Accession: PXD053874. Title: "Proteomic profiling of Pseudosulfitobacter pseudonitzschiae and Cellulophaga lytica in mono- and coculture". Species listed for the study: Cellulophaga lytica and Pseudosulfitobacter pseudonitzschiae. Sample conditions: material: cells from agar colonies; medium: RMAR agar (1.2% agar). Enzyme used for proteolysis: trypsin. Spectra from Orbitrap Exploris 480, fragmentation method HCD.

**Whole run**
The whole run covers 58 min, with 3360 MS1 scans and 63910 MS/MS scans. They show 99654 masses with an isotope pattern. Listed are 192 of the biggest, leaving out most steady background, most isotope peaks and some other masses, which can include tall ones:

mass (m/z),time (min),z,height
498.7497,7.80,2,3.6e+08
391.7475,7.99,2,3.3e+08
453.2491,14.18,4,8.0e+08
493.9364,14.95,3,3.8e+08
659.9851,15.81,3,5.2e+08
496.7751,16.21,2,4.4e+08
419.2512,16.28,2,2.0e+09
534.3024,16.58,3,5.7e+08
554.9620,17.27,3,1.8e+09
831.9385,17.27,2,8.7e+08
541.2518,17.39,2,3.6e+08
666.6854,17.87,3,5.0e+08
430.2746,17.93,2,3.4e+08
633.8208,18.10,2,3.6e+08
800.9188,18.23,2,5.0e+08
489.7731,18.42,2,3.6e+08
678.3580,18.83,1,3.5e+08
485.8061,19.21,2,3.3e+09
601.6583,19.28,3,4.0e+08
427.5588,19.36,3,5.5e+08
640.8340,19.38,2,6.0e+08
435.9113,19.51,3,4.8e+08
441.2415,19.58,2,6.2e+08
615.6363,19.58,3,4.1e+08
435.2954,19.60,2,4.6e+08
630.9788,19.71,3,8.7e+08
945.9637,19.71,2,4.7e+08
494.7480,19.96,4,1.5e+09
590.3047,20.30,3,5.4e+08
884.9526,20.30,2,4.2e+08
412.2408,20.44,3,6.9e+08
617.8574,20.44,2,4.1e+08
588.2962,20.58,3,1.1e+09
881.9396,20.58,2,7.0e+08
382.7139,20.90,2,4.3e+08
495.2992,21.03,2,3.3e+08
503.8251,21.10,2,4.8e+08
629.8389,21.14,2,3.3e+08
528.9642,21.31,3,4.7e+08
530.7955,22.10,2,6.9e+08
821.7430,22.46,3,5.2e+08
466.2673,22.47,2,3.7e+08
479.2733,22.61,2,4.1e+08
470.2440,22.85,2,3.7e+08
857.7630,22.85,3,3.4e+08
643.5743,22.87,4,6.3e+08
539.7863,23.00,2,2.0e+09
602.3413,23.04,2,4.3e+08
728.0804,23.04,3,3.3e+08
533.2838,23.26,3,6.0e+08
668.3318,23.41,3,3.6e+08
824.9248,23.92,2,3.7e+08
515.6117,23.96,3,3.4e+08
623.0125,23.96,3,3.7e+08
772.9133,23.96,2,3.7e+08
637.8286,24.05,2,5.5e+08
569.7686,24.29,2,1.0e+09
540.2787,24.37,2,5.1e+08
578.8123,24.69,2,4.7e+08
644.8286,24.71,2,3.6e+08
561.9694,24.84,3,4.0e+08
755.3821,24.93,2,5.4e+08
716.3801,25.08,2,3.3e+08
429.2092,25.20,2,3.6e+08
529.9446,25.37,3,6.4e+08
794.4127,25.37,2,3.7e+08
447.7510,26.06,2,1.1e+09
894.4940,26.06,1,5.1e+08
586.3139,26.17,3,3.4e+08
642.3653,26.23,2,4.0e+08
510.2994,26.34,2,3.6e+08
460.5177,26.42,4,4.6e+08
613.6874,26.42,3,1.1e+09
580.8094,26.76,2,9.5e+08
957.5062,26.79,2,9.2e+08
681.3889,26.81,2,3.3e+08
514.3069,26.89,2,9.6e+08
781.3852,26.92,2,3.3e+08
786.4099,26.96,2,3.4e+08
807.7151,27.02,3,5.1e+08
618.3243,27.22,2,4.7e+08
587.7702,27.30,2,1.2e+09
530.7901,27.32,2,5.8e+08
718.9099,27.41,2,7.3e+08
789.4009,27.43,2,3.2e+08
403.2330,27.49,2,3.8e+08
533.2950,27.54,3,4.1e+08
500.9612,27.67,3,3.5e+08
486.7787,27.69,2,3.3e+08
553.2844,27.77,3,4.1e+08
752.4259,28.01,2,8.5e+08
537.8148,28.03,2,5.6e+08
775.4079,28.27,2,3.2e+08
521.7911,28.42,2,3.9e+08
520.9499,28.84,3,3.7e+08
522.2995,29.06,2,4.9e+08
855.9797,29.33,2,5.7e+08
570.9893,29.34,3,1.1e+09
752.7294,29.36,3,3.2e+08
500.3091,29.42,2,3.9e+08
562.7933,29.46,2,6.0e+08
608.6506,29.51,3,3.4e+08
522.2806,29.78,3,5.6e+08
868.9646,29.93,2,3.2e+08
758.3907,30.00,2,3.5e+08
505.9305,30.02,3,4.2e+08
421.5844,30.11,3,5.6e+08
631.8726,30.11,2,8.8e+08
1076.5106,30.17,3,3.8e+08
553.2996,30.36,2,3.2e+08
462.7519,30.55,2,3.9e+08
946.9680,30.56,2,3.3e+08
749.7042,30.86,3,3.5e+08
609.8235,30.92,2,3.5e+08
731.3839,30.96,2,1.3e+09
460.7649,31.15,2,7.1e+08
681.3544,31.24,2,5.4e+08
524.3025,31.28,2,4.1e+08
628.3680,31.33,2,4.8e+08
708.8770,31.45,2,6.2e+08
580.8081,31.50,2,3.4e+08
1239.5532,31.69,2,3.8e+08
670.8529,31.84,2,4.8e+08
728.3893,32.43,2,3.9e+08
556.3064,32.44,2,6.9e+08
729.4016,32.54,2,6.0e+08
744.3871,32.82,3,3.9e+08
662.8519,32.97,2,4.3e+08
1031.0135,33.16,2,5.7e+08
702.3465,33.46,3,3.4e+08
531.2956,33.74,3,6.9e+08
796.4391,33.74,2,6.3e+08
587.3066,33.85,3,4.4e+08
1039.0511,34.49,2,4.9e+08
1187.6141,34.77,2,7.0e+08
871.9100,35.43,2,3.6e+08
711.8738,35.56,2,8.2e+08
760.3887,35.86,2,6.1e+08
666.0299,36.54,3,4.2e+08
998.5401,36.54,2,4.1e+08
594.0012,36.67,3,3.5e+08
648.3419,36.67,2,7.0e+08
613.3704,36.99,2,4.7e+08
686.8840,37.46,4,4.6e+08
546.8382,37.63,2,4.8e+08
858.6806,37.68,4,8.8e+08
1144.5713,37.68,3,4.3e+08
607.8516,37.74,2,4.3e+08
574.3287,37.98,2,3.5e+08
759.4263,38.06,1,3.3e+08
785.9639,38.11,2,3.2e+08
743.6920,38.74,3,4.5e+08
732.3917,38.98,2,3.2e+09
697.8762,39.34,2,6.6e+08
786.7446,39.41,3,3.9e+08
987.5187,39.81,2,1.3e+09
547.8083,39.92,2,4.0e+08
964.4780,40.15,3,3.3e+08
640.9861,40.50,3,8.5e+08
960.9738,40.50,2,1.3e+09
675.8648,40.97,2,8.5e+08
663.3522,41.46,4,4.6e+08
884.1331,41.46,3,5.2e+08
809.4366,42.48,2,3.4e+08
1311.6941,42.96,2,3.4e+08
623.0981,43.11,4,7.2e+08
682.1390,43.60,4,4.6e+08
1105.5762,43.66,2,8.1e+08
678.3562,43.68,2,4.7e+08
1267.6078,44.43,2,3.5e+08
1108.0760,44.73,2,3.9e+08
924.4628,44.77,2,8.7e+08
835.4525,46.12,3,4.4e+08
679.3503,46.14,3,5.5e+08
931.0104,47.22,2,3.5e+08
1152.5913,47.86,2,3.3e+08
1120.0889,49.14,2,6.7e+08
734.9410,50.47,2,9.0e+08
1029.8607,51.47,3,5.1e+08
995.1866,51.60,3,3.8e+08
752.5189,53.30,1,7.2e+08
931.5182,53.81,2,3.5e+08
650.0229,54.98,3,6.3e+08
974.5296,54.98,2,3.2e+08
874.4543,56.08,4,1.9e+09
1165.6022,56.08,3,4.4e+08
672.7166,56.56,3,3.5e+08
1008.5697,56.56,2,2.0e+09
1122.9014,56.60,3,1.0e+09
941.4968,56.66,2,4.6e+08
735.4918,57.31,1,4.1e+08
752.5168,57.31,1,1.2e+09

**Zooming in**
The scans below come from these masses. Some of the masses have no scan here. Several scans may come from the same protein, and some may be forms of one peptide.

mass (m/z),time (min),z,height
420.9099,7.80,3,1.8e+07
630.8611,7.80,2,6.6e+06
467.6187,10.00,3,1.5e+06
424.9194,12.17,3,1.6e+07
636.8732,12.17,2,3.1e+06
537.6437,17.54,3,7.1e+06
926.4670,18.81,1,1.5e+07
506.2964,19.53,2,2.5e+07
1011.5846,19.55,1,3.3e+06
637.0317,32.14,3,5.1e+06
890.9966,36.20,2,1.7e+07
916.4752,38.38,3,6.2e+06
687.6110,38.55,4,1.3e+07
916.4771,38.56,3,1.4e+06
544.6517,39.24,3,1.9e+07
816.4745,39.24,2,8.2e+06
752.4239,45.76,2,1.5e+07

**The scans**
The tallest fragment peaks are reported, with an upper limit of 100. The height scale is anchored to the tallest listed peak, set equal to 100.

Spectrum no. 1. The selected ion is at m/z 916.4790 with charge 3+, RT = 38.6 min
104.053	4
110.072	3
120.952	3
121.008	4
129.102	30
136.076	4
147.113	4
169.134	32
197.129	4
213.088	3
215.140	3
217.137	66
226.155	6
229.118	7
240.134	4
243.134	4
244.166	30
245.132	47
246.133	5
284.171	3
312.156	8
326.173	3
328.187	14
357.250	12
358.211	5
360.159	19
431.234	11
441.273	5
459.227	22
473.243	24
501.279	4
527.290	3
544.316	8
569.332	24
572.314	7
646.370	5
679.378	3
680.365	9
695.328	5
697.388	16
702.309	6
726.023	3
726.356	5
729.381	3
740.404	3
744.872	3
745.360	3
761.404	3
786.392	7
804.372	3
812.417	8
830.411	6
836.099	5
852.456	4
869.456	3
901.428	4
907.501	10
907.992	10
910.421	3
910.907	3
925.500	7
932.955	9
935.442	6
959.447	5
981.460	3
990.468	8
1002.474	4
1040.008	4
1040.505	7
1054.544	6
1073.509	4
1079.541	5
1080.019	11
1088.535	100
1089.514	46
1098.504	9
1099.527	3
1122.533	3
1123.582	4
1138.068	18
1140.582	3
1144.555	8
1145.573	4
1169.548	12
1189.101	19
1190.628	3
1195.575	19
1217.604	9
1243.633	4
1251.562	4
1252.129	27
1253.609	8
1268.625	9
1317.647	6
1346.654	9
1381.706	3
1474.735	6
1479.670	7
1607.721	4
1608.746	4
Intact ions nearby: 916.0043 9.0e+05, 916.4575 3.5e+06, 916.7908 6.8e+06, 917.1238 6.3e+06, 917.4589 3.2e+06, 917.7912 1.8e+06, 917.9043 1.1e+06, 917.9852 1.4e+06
Suggested sequence: IEKPEAVENIDKIVAYC[+71.0371]DGLMVAR [fairly high, 90%]
Fragment matches: 646.37 y6, 761.40 y7, 935.44 y8, 1098.50 y9, 1169.55 y10, 1268.63 y11, 1381.71 y12, 869.46 y15²⁺, 1140.58 y20²⁺, 1189.10 y21²⁺, 1317.65 y23²⁺, 243.13 b2, 1123.58 b10, 740.40 b13²⁺, 1080.02 b19²⁺, 572.31 y5-NH3, 459.23 y8-H2O²⁺, 1251.56 y11-NH3, 326.17 b6-NH3²⁺, 215.14 a2, 104.05 imm. M, 136.08 imm. Y
Apparently also in the isolation window: IMLDVPVDFNEKEYELDQPDLPK (3+), giving 147.11 y1, 244.17 y2, 245.13 b2, 357.25 y3, 473.24 b4, 569.33 y5, 697.39 y6, 812.42 y7, 925.50 y8, 1054.54 y9, 1217.60 y10, 1346.65 y11, 1474.74 y12

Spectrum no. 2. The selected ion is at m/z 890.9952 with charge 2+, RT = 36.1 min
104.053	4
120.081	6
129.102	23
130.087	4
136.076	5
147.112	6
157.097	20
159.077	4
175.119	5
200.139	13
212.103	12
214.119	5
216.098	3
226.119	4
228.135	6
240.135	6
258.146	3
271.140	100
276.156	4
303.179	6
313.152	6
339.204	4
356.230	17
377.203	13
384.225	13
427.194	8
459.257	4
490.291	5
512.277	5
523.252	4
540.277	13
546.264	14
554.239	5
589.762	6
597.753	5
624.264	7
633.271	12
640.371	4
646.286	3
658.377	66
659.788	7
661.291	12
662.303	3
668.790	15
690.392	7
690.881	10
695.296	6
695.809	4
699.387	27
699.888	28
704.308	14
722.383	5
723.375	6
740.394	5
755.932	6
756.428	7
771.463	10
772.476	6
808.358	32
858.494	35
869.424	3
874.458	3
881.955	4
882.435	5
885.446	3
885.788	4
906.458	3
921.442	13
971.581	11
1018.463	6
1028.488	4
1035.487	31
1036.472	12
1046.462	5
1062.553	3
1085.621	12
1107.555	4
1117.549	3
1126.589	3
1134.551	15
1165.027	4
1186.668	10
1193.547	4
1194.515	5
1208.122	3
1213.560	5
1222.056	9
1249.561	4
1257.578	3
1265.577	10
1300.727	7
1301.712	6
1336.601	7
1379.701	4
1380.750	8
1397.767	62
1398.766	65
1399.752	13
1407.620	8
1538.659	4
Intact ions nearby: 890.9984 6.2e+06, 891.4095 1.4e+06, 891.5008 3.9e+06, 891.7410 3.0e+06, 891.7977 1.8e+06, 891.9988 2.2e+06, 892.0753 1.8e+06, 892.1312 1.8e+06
Suggested sequence: GVNLPNTNISLPALTEK [high, 99%]
Fragment matches: 147.11 y1, 276.16 y2, 377.20 y3, 490.29 y4, 658.38 y6, 771.46 y7, 858.49 y8, 971.58 y9, 1085.62 y10, 1186.67 y11, 1300.73 y12, 1397.77 y13, 699.39 y13²⁺, 755.93 y14²⁺, 157.10 b2, 271.14 b3, 384.23 b4, 130.09 y1-NH3, 258.15 y2-H2O, 640.37 y6-H2O, 1380.75 y13-NH3, 690.88 y13-NH3²⁺, 129.10 a2, 356.23 a4, 200.14 NL-CO internal, 212.10 PN internal, 214.12 VN internal, 216.10 NT internal, 228.14 NL internal, 313.15 PNT internal, 427.19 PNTN internal, 540.28 PNTNI internal, 699.89 y13²⁺ M+1, 756.43 y14²⁺ M+1, 1398.77 y13 M+1
Apparently also in the isolation window: ASAGGGTDERYEAAAMVNLFDNEQR (3+), giving 159.08 b2, 175.12 y1, 303.18 y2, 546.26 y4, 661.29 y5, 808.36 y6, 921.44 y7, 1035.49 y8, 1134.55 y9, 1407.62 b15, 1538.66 b16

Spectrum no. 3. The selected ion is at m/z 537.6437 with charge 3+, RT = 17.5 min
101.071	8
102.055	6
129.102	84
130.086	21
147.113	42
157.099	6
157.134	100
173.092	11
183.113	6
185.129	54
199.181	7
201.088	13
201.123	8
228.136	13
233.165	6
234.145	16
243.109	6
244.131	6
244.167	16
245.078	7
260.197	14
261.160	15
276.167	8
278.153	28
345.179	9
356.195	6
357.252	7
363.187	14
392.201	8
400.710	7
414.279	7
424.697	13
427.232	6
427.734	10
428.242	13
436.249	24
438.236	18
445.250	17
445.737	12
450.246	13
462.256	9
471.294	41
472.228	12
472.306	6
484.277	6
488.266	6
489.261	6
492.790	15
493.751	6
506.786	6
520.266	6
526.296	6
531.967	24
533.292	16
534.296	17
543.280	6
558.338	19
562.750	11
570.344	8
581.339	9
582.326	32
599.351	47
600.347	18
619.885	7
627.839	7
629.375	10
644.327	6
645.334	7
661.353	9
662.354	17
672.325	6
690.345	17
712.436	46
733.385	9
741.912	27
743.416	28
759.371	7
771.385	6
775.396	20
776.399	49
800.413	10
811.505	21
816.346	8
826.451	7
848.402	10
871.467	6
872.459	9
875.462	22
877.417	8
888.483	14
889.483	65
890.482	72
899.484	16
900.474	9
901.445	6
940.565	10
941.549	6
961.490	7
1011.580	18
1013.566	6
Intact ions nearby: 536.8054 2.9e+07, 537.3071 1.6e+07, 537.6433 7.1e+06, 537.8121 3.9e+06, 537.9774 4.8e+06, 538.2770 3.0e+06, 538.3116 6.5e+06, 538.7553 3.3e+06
Suggested sequence: KDEVKAEVIQGGPLK [high, 99%]
Fragment matches: 147.11 y1, 260.20 y2, 357.25 y3, 471.29 y5, 599.35 y6, 712.44 y7, 811.51 y8, 1011.58 y10, 570.34 y11²⁺, 741.91 y14²⁺, 244.13 b2, 800.41 b7, 400.71 b7²⁺, 899.48 b8, 450.25 b8²⁺, 506.79 b9²⁺, 627.84 b12²⁺, 129.10 y1-H2O, 130.09 y1-NH3, 582.33 b5-H2O, 392.20 b7-NH3²⁺, 345.18 a3, 531.97 p-NH3³⁺, 243.11 QGG internal, 356.20 IQGG internal, 101.07 imm. Q, 102.06 imm. E
Apparently also in the isolation window: AILNQAVESK (2+), giving 185.13 b2, 234.15 y2, 363.19 y3, 462.26 y4, 533.29 y5, 661.35 y6, 775.40 y7, 888.48 y8

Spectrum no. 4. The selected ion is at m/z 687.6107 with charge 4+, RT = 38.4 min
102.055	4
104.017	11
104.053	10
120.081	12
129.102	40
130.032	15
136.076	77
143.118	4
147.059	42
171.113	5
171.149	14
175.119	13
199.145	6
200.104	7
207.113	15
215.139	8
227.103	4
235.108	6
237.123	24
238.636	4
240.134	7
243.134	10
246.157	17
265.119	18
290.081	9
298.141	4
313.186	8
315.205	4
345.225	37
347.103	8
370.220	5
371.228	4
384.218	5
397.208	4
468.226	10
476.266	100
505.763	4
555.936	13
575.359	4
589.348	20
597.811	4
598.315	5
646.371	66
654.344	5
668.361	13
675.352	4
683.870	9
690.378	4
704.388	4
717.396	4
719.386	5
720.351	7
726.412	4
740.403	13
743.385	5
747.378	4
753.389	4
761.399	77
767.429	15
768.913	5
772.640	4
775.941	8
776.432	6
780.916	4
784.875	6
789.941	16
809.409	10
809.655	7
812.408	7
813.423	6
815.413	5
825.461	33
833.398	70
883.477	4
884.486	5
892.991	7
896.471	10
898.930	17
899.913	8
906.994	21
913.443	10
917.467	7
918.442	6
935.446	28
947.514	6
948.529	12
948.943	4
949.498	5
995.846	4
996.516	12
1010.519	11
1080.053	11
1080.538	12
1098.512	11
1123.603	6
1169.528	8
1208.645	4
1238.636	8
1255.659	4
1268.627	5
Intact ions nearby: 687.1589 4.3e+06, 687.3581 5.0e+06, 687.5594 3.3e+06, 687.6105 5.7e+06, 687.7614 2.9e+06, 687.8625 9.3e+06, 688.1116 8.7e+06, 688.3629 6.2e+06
Same neutral mass as scan 1, in a different charge state and at about the same time. The peaks in common include that scan's b2, b10, b13²⁺, y6, y7, y8, y9 and y11.
Suggested sequence: IEKPEAVENIDKIVAYC[+71.0371]DGLMVAR [fairly high, 90%]
Fragment matches: 175.12 y1, 246.16 y2, 345.23 y3, 476.27 y4, 238.64 y4²⁺, 589.35 y5, 646.37 y6, 761.40 y7, 935.45 y8, 468.23 y8²⁺, 1098.51 y9, 1268.63 y11, 243.13 b2, 371.23 b3, 668.36 b6, 767.43 b7, 384.22 b7²⁺, 896.47 b8, 1010.52 b9, 505.76 b9²⁺, 1123.60 b10, 1238.64 b11, 683.87 b12²⁺, 740.40 b13²⁺, 789.94 b14²⁺, 825.46 b15²⁺, 906.99 b16²⁺, 1080.05 b19²⁺, 743.39 y7-H2O, 917.47 y16-H2O²⁺, 675.35 b12-NH3²⁺, 215.14 a2, 143.12 AV-CO internal, 171.11 AV internal, 207.11 AY-CO internal, 227.10 PE internal, 235.11 AY internal, 290.08 C[+71.0371]D internal, 298.14 PEA internal, 347.10 C[+71.0371]DG internal, 397.21 PEAV internal, 102.06 imm. E, 104.05 imm. M, 136.08 imm. Y

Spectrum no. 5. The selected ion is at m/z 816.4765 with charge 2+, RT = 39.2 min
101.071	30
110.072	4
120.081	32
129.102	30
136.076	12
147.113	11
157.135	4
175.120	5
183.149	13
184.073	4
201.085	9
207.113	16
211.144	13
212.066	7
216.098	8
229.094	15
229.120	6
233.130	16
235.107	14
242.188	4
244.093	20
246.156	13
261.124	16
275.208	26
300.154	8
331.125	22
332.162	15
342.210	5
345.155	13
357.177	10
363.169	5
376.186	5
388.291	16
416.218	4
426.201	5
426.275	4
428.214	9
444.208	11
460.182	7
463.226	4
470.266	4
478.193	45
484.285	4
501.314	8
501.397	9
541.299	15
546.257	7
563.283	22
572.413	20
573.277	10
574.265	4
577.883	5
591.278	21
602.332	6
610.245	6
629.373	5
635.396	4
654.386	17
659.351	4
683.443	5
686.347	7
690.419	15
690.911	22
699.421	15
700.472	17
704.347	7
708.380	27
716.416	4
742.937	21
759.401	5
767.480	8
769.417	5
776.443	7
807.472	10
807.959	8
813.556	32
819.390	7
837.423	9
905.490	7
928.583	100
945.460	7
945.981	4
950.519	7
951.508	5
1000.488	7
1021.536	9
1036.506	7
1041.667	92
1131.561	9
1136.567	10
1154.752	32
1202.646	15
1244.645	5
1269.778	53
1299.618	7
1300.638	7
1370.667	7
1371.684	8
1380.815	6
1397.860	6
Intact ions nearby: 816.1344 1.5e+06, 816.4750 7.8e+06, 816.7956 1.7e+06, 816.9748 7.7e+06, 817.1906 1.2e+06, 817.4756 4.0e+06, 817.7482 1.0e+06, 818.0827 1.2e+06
Suggested sequence: FSQDLIDLQALIKK [high, 99%]
Fragment matches: 147.11 y1, 275.21 y2, 388.29 y3, 572.41 y5, 700.47 y6, 813.56 y7, 928.58 y8, 1041.67 y9, 1154.75 y10, 577.88 y10²⁺, 1269.78 y11, 635.40 y11²⁺, 699.42 y12²⁺, 742.94 y13²⁺, 235.11 b2, 363.17 b3, 478.19 b4, 591.28 b5, 819.39 b7, 1131.56 b10, 1244.65 b11, 129.10 y1-H2O, 683.44 y6-NH3, 1380.82 y12-NH3, 690.42 y12-H2O²⁺, 690.91 y12-NH3²⁺, 345.16 b3-H2O, 460.18 b4-H2O, 686.35 b6-H2O, 207.11 a2, 563.28 a5, 807.47 p-H2O²⁺, 807.96 p-NH3²⁺, 216.10 SQ internal, 229.12 DL internal, 242.19 IK internal, 244.09 QD internal, 331.13 SQD internal, 357.18 QDL internal, 428.21 DLQA internal, 444.21 SQDL internal, 101.07 imm. Q, 120.08 imm. F
Apparently also in the isolation window: EAVLAIYKIELPTVEFQPTRK (3+), giving 201.09 b2, 300.15 b3, 501.31 y4, 629.37 y5, 776.44 y6, 905.49 y7, 1202.65 y10

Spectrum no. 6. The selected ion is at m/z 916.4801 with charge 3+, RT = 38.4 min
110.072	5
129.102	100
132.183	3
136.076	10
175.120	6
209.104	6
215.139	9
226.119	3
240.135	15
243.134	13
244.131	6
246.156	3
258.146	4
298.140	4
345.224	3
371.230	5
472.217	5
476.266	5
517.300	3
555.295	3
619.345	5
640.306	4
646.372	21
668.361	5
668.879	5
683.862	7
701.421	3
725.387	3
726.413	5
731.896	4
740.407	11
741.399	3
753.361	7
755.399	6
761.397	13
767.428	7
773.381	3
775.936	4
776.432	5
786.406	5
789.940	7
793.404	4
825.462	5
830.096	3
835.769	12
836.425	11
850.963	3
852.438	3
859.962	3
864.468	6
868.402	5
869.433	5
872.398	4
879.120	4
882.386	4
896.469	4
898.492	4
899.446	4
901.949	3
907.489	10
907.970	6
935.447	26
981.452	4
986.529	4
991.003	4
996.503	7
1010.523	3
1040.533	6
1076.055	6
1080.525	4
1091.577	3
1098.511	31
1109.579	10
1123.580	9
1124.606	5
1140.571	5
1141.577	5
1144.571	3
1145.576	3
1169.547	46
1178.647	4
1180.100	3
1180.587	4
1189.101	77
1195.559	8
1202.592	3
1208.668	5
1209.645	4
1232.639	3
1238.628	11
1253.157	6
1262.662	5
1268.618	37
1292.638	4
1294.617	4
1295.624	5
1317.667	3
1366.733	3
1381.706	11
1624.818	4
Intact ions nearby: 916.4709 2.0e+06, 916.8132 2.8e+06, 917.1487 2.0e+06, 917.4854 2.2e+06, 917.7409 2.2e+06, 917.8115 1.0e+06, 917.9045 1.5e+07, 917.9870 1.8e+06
The same precursor as scan 1 and at about the same time. The peaks in common include that scan's y8, y9, y10, y11, y12, y20²⁺, y21²⁺ and y23²⁺.
Suggested sequence: IEKPEAVENIDKIVAYC[+71.0371]DGLMVAR [fairly high, 90%]
Fragment matches: 175.12 y1, 246.16 y2, 345.22 y3, 476.27 y4, 646.37 y6, 761.40 y7, 935.45 y8, 1098.51 y9, 1169.55 y10, 1268.62 y11, 1381.71 y12, 755.40 y13²⁺, 1624.82 y14, 991.00 y17²⁺, 1040.53 y18²⁺, 1076.06 y19²⁺, 1140.57 y20²⁺, 1189.10 y21²⁺, 1253.16 y22²⁺, 835.77 y22³⁺, 1317.67 y23²⁺, 243.13 b2, 371.23 b3, 668.36 b6, 767.43 b7, 896.47 b8, 1010.52 b9, 1238.63 b11, 1366.73 b12, 683.86 b12²⁺, 740.41 b13²⁺, 789.94 b14²⁺, 825.46 b15²⁺, 1180.10 y21-H2O²⁺, 1180.59 y21-NH3²⁺, 731.90 b13-NH3²⁺, 898.49 b16-NH3²⁺, 215.14 a2, 240.14 EK-H2O internal, 244.13 DK internal, 258.15 EK internal, 298.14 PEA internal, 136.08 imm. Y

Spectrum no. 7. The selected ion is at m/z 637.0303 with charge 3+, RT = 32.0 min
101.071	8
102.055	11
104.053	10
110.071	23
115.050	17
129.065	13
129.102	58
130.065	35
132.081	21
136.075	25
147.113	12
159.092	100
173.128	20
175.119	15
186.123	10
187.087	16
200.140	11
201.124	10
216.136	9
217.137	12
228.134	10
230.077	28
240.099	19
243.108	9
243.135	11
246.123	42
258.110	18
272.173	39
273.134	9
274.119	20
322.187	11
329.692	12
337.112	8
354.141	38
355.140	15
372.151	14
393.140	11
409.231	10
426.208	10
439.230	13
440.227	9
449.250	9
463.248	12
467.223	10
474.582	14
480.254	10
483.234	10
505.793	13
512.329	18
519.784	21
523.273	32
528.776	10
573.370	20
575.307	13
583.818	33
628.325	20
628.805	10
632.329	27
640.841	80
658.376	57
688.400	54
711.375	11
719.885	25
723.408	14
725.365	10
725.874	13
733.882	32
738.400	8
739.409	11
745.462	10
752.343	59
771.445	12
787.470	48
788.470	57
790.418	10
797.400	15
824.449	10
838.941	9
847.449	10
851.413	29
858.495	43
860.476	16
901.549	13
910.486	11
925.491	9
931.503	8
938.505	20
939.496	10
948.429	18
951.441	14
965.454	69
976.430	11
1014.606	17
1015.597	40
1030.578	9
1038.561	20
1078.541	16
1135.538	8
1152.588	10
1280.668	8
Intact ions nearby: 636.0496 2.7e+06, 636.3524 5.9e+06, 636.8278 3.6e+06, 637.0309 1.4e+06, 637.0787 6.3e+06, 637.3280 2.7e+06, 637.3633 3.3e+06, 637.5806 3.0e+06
Compared with scan 2, this peptide measures about 128.09 Da heavier. Shared peaks include that scan's y1, y6 and y8.
Suggested sequence: KGVNLPNTNISLPALTEK [fairly high, 90%]
Fragment matches: 147.11 y1, 658.38 y6, 329.69 y6²⁺, 858.50 y8, 186.12 b2, 723.41 b7, 824.45 b8, 938.51 b9, 129.10 y1-H2O, 102.06 imm. E

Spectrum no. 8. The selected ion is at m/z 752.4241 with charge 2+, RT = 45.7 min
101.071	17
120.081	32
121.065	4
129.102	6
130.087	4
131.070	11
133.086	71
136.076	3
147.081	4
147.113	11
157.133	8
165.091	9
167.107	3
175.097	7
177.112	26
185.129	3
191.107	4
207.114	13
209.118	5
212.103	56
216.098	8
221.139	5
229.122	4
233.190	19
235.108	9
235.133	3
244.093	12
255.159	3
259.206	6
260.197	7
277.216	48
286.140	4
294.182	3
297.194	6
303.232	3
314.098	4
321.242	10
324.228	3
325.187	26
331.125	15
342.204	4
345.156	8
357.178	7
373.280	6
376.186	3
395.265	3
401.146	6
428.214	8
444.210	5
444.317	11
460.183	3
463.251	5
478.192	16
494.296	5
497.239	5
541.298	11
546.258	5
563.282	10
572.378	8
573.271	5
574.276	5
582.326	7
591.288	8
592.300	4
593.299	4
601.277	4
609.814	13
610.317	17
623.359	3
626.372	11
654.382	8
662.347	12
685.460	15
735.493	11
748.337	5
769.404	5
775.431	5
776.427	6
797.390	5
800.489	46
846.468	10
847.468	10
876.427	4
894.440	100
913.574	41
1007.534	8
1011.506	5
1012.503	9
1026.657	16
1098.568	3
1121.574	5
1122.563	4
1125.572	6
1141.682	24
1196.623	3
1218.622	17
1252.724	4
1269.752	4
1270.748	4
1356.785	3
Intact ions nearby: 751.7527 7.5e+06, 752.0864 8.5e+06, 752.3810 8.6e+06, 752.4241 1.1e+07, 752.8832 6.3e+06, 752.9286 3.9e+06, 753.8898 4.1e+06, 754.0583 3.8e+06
Against scan 5, the neutral mass is about 128.10 Da lighter. The peaks in common include that scan's b2, b4 and y1. Shifted by that mass: scan 5's y5 to 444.32 (y4 here), y6 to 572.38 (y5 here), y7 to 685.46 (y6 here), y8 to 800.49 (y7 here), y9 to 913.57 (y8 here).
Suggested sequence: FSQDLIDLQALIK [high, 99%]
Fragment matches: 147.11 y1, 260.20 y2, 373.28 y3, 444.32 y4, 572.38 y5, 685.46 y6, 800.49 y7, 913.57 y8, 1026.66 y9, 1141.68 y10, 1269.75 y11, 1356.79 y12, 235.11 b2, 478.19 b4, 129.10 y1-H2O, 130.09 y1-NH3, 1252.72 y11-NH3, 626.37 y11-H2O²⁺, 345.16 b3-H2O, 460.18 b4-H2O, 573.27 b5-H2O, 207.11 a2, 331.13 SQD internal, 342.20 DLI internal, 357.18 QDL internal, 428.21 DLQA internal, 444.21 SQDL internal, 101.07 imm. Q, 120.08 imm. F, 1270.75 y11 M+1
Apparently also in the isolation window: DGLPNIPGMDSLFK (2+), giving 286.14 b3, 294.18 y2, 494.30 y4, 497.24 b5, 610.32 b6, 797.39 y7, 894.44 y8, 1121.57 y10, 1218.62 y11

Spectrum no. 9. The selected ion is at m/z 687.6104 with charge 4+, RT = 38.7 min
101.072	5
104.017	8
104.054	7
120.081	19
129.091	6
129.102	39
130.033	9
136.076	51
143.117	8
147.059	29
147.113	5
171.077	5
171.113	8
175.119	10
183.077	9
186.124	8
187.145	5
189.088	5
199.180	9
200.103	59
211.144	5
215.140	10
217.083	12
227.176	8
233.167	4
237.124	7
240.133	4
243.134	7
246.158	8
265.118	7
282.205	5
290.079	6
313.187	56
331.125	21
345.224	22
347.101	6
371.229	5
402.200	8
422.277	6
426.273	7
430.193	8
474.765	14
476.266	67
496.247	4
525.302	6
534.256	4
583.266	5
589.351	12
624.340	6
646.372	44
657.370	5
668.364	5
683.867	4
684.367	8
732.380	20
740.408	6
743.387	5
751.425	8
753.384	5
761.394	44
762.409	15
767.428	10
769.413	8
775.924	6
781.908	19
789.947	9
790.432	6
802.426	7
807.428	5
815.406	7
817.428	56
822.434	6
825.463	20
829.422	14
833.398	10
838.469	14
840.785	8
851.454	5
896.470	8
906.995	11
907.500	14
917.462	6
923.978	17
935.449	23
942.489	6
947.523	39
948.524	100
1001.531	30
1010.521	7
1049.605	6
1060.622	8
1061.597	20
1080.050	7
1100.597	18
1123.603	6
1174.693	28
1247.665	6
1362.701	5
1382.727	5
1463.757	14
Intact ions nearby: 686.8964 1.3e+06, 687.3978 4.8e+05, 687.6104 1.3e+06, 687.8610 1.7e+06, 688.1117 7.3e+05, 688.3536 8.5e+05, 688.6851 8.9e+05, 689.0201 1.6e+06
Same precursor as scan 4 and at about the same time. The peaks in common include scan 4's y1, y2, y3, y4, y5, y6, y7 and y8.
Suggested sequence: IEKPEAVENIDKIVAYC[+71.0371]DGLMVAR [fairly high, 90%]
Fragment matches: 175.12 y1, 246.16 y2, 345.22 y3, 476.27 y4, 589.35 y5, 646.37 y6, 761.39 y7, 935.45 y8, 243.13 b2, 371.23 b3, 668.36 b6, 767.43 b7, 896.47 b8, 1010.52 b9, 1123.60 b10, 683.87 b12²⁺, 740.41 b13²⁺, 789.95 b14²⁺, 825.46 b15²⁺, 907.00 b16²⁺, 1080.05 b19²⁺, 743.39 y7-H2O, 917.46 y16-H2O²⁺, 215.14 a2, 347.10 C[+71.0371]DG internal, 104.05 imm. M, 136.08 imm. Y, 907.50 b16²⁺ M+1
Apparently also in the isolation window: TDNVAVTDFVYSSELFKK (3+), giving 147.11 y1, 217.08 b2, 331.13 b3, 422.28 y3, 430.19 b4, 838.47 y7, 1001.53 y8, 1100.60 y9, 1247.67 y10, 1362.70 y11

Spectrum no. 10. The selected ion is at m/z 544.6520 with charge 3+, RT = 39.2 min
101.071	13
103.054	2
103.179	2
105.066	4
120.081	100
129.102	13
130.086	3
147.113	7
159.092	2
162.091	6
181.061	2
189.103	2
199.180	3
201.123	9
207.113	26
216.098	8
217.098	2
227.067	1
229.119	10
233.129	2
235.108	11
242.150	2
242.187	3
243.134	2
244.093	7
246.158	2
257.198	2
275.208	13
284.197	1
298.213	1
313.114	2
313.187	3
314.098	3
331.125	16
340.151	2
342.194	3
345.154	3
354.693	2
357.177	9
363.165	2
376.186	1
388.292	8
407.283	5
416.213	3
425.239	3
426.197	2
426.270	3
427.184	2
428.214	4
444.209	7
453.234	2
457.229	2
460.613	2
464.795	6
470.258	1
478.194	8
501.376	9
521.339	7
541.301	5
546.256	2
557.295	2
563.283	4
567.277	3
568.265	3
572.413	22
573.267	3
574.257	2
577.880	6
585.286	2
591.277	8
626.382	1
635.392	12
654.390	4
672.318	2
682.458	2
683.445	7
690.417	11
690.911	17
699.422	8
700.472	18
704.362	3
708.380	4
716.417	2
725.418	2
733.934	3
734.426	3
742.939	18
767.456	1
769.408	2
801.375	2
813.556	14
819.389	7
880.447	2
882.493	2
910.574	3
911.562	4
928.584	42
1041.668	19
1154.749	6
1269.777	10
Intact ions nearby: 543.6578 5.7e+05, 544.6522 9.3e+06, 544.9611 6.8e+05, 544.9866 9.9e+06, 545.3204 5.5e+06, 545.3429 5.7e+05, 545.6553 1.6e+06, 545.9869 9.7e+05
Same neutral mass as scan 5, in a different charge state and at about the same time. The peaks in common include that scan's y8, y9, y10, y10²⁺, y11, y11²⁺, y12²⁺ and y13²⁺.
Suggested sequence: FSQDLIDLQALIKK [high, 99%]
Fragment matches: 147.11 y1, 275.21 y2, 388.29 y3, 501.38 y4, 572.41 y5, 700.47 y6, 813.56 y7, 407.28 y7²⁺, 928.58 y8, 464.80 y8²⁺, 1041.67 y9, 521.34 y9²⁺, 1154.75 y10, 577.88 y10²⁺, 1269.78 y11, 635.39 y11²⁺, 699.42 y12²⁺, 742.94 y13²⁺, 235.11 b2, 363.17 b3, 478.19 b4, 591.28 b5, 704.36 b6, 819.39 b7, 129.10 y1-H2O, 130.09 y1-NH3, 257.20 y2-H2O, 683.45 y6-NH3, 910.57 y8-H2O, 911.56 y8-NH3, 626.38 y11-H2O²⁺, 690.42 y12-H2O²⁺, 690.91 y12-NH3²⁺, 733.93 y13-H2O²⁺, 217.10 b2-H2O, 345.15 b3-H2O, 573.27 b5-H2O, 574.26 b5-NH3, 801.38 b7-H2O, 207.11 a2, 563.28 a5, 201.12 DL-CO internal, 216.10 SQ internal, 229.12 DL internal, 242.15 LQ internal, 242.19 IK internal, 244.09 QD internal, 298.21 ALI internal, 313.11 SQD-H2O internal, 313.19 LQA internal, 331.13 SQD internal, 357.18 QDL internal, 426.27 LQAL internal, 428.21 DLQA internal, 444.21 SQDL internal, 457.23 DLID internal, 470.26 QDLI internal, 101.07 imm. Q, 120.08 imm. F

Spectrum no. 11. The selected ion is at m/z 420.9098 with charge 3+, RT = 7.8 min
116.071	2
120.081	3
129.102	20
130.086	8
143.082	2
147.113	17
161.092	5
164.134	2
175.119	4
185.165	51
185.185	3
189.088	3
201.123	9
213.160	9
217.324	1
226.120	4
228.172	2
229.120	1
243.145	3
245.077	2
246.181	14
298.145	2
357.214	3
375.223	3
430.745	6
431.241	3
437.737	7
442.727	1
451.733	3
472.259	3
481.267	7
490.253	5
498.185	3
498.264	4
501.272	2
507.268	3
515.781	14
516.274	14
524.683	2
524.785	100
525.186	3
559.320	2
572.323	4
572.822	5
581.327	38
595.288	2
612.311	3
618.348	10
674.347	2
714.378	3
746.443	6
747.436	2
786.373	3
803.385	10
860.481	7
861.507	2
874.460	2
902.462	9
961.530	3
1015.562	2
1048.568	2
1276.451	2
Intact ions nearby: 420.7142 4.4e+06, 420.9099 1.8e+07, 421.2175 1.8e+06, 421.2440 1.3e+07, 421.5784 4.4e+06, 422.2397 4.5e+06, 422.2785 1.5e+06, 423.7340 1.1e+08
Suggested sequence: VISTNKKDEVK [high, 99%]
Fragment matches: 147.11 y1, 246.18 y2, 375.22 y3, 490.25 y4, 618.35 y5, 746.44 y6, 860.48 y7, 430.75 y7²⁺, 961.53 y8, 481.27 y8²⁺, 1048.57 y9, 524.79 y9²⁺, 581.33 y10²⁺, 213.16 b2, 129.10 y1-H2O, 130.09 y1-NH3, 228.17 y2-H2O, 357.21 y3-H2O, 472.26 y8-H2O²⁺, 515.78 y9-H2O²⁺, 516.27 y9-NH3²⁺, 572.32 y10-H2O²⁺, 572.82 y10-NH3²⁺, 185.17 a2, 161.09 ST-CO internal, 189.09 ST internal, 201.12 IS internal, 229.12 EV internal, 243.15 NK internal, 245.08 DE internal

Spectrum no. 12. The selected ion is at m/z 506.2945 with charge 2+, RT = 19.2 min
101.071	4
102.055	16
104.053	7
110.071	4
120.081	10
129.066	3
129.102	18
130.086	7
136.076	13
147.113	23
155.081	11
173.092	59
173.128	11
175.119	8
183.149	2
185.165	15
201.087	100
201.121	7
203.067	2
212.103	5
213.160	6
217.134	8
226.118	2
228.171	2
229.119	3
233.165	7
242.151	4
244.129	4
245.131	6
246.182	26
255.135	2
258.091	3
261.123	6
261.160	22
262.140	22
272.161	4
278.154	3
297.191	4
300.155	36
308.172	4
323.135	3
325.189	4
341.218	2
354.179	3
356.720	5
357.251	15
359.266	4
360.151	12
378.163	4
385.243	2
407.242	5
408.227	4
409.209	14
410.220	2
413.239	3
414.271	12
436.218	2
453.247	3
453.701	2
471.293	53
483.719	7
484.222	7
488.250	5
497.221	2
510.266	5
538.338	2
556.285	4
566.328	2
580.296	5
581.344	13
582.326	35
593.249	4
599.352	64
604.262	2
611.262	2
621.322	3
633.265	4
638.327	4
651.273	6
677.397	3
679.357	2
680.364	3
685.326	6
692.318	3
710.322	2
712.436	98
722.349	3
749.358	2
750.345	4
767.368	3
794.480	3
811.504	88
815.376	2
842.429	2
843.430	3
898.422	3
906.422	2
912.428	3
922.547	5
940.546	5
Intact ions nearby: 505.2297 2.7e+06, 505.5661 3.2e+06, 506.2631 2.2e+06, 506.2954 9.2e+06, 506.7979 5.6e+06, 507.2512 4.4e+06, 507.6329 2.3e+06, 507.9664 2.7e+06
Against scan 3, the neutral mass is about 599.33 Da lighter. Recurring here: scan 3's y1, y3, y5, y6, y7 and y8. Moved by the same mass: that scan's b8 to 300.16 (b3 here).
Suggested sequence: AEVIQGGPLK [high, 99%]
Fragment matches: 147.11 y1, 357.25 y3, 414.27 y4, 471.29 y5, 599.35 y6, 712.44 y7, 356.72 y7²⁺, 811.50 y8, 940.55 y9, 201.09 b2, 300.16 b3, 413.24 b4, 129.10 y1-H2O, 130.09 y1-NH3, 582.33 y6-NH3, 794.48 y8-NH3, 173.09 a2, 272.16 a3, 385.24 a4, 155.08 GP internal, 185.17 VI-CO internal, 212.10 GGP internal, 213.16 VI internal, 229.12 EV internal, 242.15 IQ internal, 325.19 GGPL internal, 341.22 VIQ internal, 101.07 imm. Q, 102.06 imm. E

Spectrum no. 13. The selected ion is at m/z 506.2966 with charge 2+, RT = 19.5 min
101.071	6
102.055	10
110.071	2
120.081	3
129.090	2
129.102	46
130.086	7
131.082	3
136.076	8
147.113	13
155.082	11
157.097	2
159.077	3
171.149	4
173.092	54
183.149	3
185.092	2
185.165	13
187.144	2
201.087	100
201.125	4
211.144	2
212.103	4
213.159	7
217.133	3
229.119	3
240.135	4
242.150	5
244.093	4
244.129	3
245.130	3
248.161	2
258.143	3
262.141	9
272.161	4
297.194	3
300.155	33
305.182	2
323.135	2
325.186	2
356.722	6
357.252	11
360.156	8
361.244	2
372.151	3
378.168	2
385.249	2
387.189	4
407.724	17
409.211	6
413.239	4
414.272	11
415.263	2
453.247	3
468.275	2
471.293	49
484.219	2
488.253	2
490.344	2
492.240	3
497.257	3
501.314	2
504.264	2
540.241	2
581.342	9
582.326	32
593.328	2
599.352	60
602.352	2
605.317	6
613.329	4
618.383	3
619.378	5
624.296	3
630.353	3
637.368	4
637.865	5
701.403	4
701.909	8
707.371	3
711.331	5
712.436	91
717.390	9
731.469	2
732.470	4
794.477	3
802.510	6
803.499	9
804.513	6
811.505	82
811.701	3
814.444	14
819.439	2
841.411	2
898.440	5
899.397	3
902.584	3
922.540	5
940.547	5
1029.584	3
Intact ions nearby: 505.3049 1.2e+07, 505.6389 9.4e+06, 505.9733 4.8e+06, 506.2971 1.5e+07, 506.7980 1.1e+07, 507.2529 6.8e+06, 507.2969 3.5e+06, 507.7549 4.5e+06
The same precursor as scan 12 and at about the same time. Shared peaks include that scan's y3, y4, y5, y6, y7, y7²⁺, y8 and y9.
Suggested sequence: AEVIQGGPLK [high, 99%]
Fragment matches: 147.11 y1, 357.25 y3, 414.27 y4, 471.29 y5, 599.35 y6, 712.44 y7, 356.72 y7²⁺, 811.51 y8, 940.55 y9, 201.09 b2, 300.16 b3, 413.24 b4, 129.10 y1-H2O, 130.09 y1-NH3, 582.33 y6-NH3, 794.48 y8-NH3, 922.54 y9-H2O, 173.09 a2, 272.16 a3, 155.08 GP internal, 183.15 PL-CO internal, 185.17 VI-CO internal, 201.13 EV-CO internal, 211.14 PL internal, 212.10 GGP internal, 213.16 VI internal, 229.12 EV internal, 242.15 IQ internal, 325.19 GGPL internal, 101.07 imm. Q, 102.06 imm. E
Apparently also in the isolation window: IKAGDQVALEKLTK (3+), giving 248.16 y2, 361.24 y3, 613.33 b6, 618.38 y5, 731.47 y6, 802.51 y7

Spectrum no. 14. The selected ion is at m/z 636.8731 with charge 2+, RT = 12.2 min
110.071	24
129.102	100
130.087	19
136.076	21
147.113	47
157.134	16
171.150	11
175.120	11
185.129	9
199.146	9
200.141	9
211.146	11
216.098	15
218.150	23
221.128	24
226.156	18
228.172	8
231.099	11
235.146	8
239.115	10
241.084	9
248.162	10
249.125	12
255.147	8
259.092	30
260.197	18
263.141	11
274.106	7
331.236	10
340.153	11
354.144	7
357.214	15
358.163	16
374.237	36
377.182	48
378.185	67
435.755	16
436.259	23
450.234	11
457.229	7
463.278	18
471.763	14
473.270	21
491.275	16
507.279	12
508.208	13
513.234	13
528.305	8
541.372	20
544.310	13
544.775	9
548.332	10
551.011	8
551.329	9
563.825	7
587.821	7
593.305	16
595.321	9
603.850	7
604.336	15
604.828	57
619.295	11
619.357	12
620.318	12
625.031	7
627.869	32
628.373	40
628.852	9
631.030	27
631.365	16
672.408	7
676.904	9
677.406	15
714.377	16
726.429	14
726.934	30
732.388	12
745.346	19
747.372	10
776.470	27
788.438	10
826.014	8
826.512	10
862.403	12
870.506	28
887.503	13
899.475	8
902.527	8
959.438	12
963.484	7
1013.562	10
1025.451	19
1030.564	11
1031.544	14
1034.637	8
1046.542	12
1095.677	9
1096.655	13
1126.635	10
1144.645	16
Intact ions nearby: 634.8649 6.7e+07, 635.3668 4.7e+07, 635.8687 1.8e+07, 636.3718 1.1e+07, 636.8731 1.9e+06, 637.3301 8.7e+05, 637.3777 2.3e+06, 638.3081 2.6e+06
Suggested sequence: HTDHKIPIIAK [fairly high, 90%]
Fragment matches: 147.11 y1, 218.15 y2, 331.24 y3, 541.37 y5, 1034.64 y9, 239.12 b2, 354.14 b3, 619.30 b5, 732.39 b6, 471.76 b8²⁺, 528.31 b9²⁺, 1126.64 b10, 563.83 b10²⁺, 129.10 y1-H2O, 130.09 y1-NH3, 200.14 y2-H2O, 714.38 b6-H2O, 627.87 p-H2O²⁺, 110.07 imm. H, 628.37 p-H2O²⁺ M+1

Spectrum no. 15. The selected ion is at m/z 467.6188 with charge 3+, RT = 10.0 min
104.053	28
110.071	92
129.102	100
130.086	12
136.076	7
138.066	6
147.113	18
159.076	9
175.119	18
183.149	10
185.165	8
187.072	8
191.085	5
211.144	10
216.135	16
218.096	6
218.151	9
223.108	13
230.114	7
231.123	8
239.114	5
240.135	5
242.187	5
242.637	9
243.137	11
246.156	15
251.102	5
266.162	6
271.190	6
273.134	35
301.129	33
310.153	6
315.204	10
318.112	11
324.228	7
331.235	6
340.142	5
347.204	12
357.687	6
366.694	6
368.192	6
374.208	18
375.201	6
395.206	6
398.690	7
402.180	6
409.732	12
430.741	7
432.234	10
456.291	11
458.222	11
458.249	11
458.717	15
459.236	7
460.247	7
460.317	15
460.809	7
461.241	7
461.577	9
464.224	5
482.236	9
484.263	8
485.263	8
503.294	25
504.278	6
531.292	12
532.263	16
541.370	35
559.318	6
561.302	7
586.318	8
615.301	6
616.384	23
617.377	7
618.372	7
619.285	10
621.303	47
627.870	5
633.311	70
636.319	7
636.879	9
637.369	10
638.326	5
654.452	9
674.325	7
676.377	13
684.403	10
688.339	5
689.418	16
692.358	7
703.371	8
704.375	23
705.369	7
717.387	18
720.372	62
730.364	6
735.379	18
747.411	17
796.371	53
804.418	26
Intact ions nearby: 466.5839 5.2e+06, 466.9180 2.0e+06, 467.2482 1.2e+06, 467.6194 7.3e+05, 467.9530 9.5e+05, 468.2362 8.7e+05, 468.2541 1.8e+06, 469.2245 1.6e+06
Compared with scan 14, the neutral mass is about 128.10 Da heavier. Shared peaks include scan 14's y1, y2, y3 and y5. Moved by the same mass, divided by the ion's charge: scan 14's b3 to 482.24 (b4 here), b10²⁺ to 627.87 (b11²⁺ here).
Suggested sequence: KHTDHKIPIIAK [high, 99%]
Fragment matches: 147.11 y1, 218.15 y2, 331.24 y3, 541.37 y5, 271.19 y5²⁺, 654.45 y6, 636.88 y11²⁺, 266.16 b2, 482.24 b4, 310.15 b5²⁺, 430.74 b7²⁺, 627.87 b11²⁺, 129.10 y1-H2O, 130.09 y1-NH3, 464.22 b4-H2O, 730.36 b6-NH3, 110.07 imm. H
Apparently also in the isolation window: DAMLKEAR (2+), giving 175.12 y1, 187.07 b2, 246.16 y2, 318.11 b3, 375.20 y3, 503.29 y4, 688.34 b6

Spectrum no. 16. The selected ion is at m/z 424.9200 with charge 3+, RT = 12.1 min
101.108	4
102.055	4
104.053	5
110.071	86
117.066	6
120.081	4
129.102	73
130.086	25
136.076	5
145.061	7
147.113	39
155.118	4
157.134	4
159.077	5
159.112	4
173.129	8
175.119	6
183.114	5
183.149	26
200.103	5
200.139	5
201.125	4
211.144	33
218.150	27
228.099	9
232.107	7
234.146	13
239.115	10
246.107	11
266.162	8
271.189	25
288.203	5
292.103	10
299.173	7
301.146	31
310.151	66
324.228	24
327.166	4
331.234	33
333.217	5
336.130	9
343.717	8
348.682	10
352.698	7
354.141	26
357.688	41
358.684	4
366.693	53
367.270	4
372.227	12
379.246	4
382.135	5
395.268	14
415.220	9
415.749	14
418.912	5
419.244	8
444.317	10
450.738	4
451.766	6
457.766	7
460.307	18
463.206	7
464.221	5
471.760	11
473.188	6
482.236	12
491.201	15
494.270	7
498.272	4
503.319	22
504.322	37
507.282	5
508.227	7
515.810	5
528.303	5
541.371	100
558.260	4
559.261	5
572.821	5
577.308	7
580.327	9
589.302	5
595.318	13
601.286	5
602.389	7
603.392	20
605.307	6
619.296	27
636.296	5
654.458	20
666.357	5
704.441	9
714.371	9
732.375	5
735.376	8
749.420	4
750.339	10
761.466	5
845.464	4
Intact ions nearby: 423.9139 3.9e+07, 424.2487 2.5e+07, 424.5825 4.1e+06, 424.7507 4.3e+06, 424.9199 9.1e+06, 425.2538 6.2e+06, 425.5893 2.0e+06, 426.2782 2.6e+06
The same neutral mass as scan 14, at another charge and at about the same time. The peaks in common include that scan's b5, b6, b8²⁺, b9²⁺, y1, y2, y3 and y5.
Suggested sequence: HTDHKIPIIAK [high, 99%]
Fragment matches: 147.11 y1, 218.15 y2, 331.23 y3, 444.32 y4, 541.37 y5, 271.19 y5²⁺, 654.46 y6, 460.31 y8²⁺, 239.12 b2, 354.14 b3, 491.20 b4, 619.30 b5, 310.15 b5²⁺, 732.38 b6, 366.69 b6²⁺, 415.22 b7²⁺, 471.76 b8²⁺, 528.30 b9²⁺, 129.10 y1-H2O, 130.09 y1-NH3, 200.14 y2-H2O, 201.13 y2-NH3, 336.13 b3-H2O, 473.19 b4-H2O, 601.29 b5-H2O, 301.15 b5-H2O²⁺, 714.37 b6-H2O, 357.69 b6-H2O²⁺, 463.21 a4, 418.91 p-H2O³⁺, 419.24 p-NH3³⁺, 183.15 IP-CO internal, 211.14 IP internal, 266.16 HK internal, 324.23 IPI internal, 379.25 HKI internal, 395.27 PIIA internal, 482.24 TDHK internal, 494.27 DHKI internal, 101.11 imm. K, 110.07 imm. H

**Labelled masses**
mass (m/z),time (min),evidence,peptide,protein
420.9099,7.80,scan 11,VISTNKKDEVK,Pyruvate kinase (F0RGQ5)
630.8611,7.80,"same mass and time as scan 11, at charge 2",VISTNKKDEVK,Pyruvate kinase (F0RGQ5)
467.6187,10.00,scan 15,KHTDHKIPIIAK,Pyruvate kinase (F0RGQ5)
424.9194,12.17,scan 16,HTDHKIPIIAK,Pyruvate kinase (F0RGQ5)
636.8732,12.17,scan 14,HTDHKIPIIAK,Pyruvate kinase (F0RGQ5)
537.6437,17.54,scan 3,KDEVKAEVIQGGPLK,Pyruvate kinase (F0RGQ5)
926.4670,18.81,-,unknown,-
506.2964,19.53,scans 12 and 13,AEVIQGGPLK,Pyruvate kinase (F0RGQ5)
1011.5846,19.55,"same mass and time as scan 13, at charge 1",AEVIQGGPLK,Pyruvate kinase (F0RGQ5)
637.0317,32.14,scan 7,KGVNLPNTNISLPALTEK,Pyruvate kinase (F0RGQ5)
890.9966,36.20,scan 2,GVNLPNTNISLPALTEK,Pyruvate kinase (F0RGQ5)
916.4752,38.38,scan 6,IEKPEAVENIDKIVAYC[+71.0371]DGLMVAR,Pyruvate kinase (F0RGQ5)
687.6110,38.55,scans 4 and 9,IEKPEAVENIDKIVAYC[+71.0371]DGLMVAR,Pyruvate kinase (F0RGQ5)
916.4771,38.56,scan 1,IEKPEAVENIDKIVAYC[+71.0371]DGLMVAR,Pyruvate kinase (F0RGQ5)
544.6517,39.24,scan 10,FSQDLIDLQALIKK,Pyruvate kinase (F0RGQ5)
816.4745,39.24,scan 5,FSQDLIDLQALIKK,Pyruvate kinase (F0RGQ5)
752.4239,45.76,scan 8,FSQDLIDLQALIK,Pyruvate kinase (F0RGQ5)

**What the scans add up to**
- Scans 1, 2, 3, 4, 5, 6, 7, 8, 9, 10, 11, 12, 13, 14, 15 and 16: 10 peptides of Pyruvate kinase (Celly_1256, F0RGQ5). These scans cover residues 135-155, 158-175 and 198-246 of its 482 residues.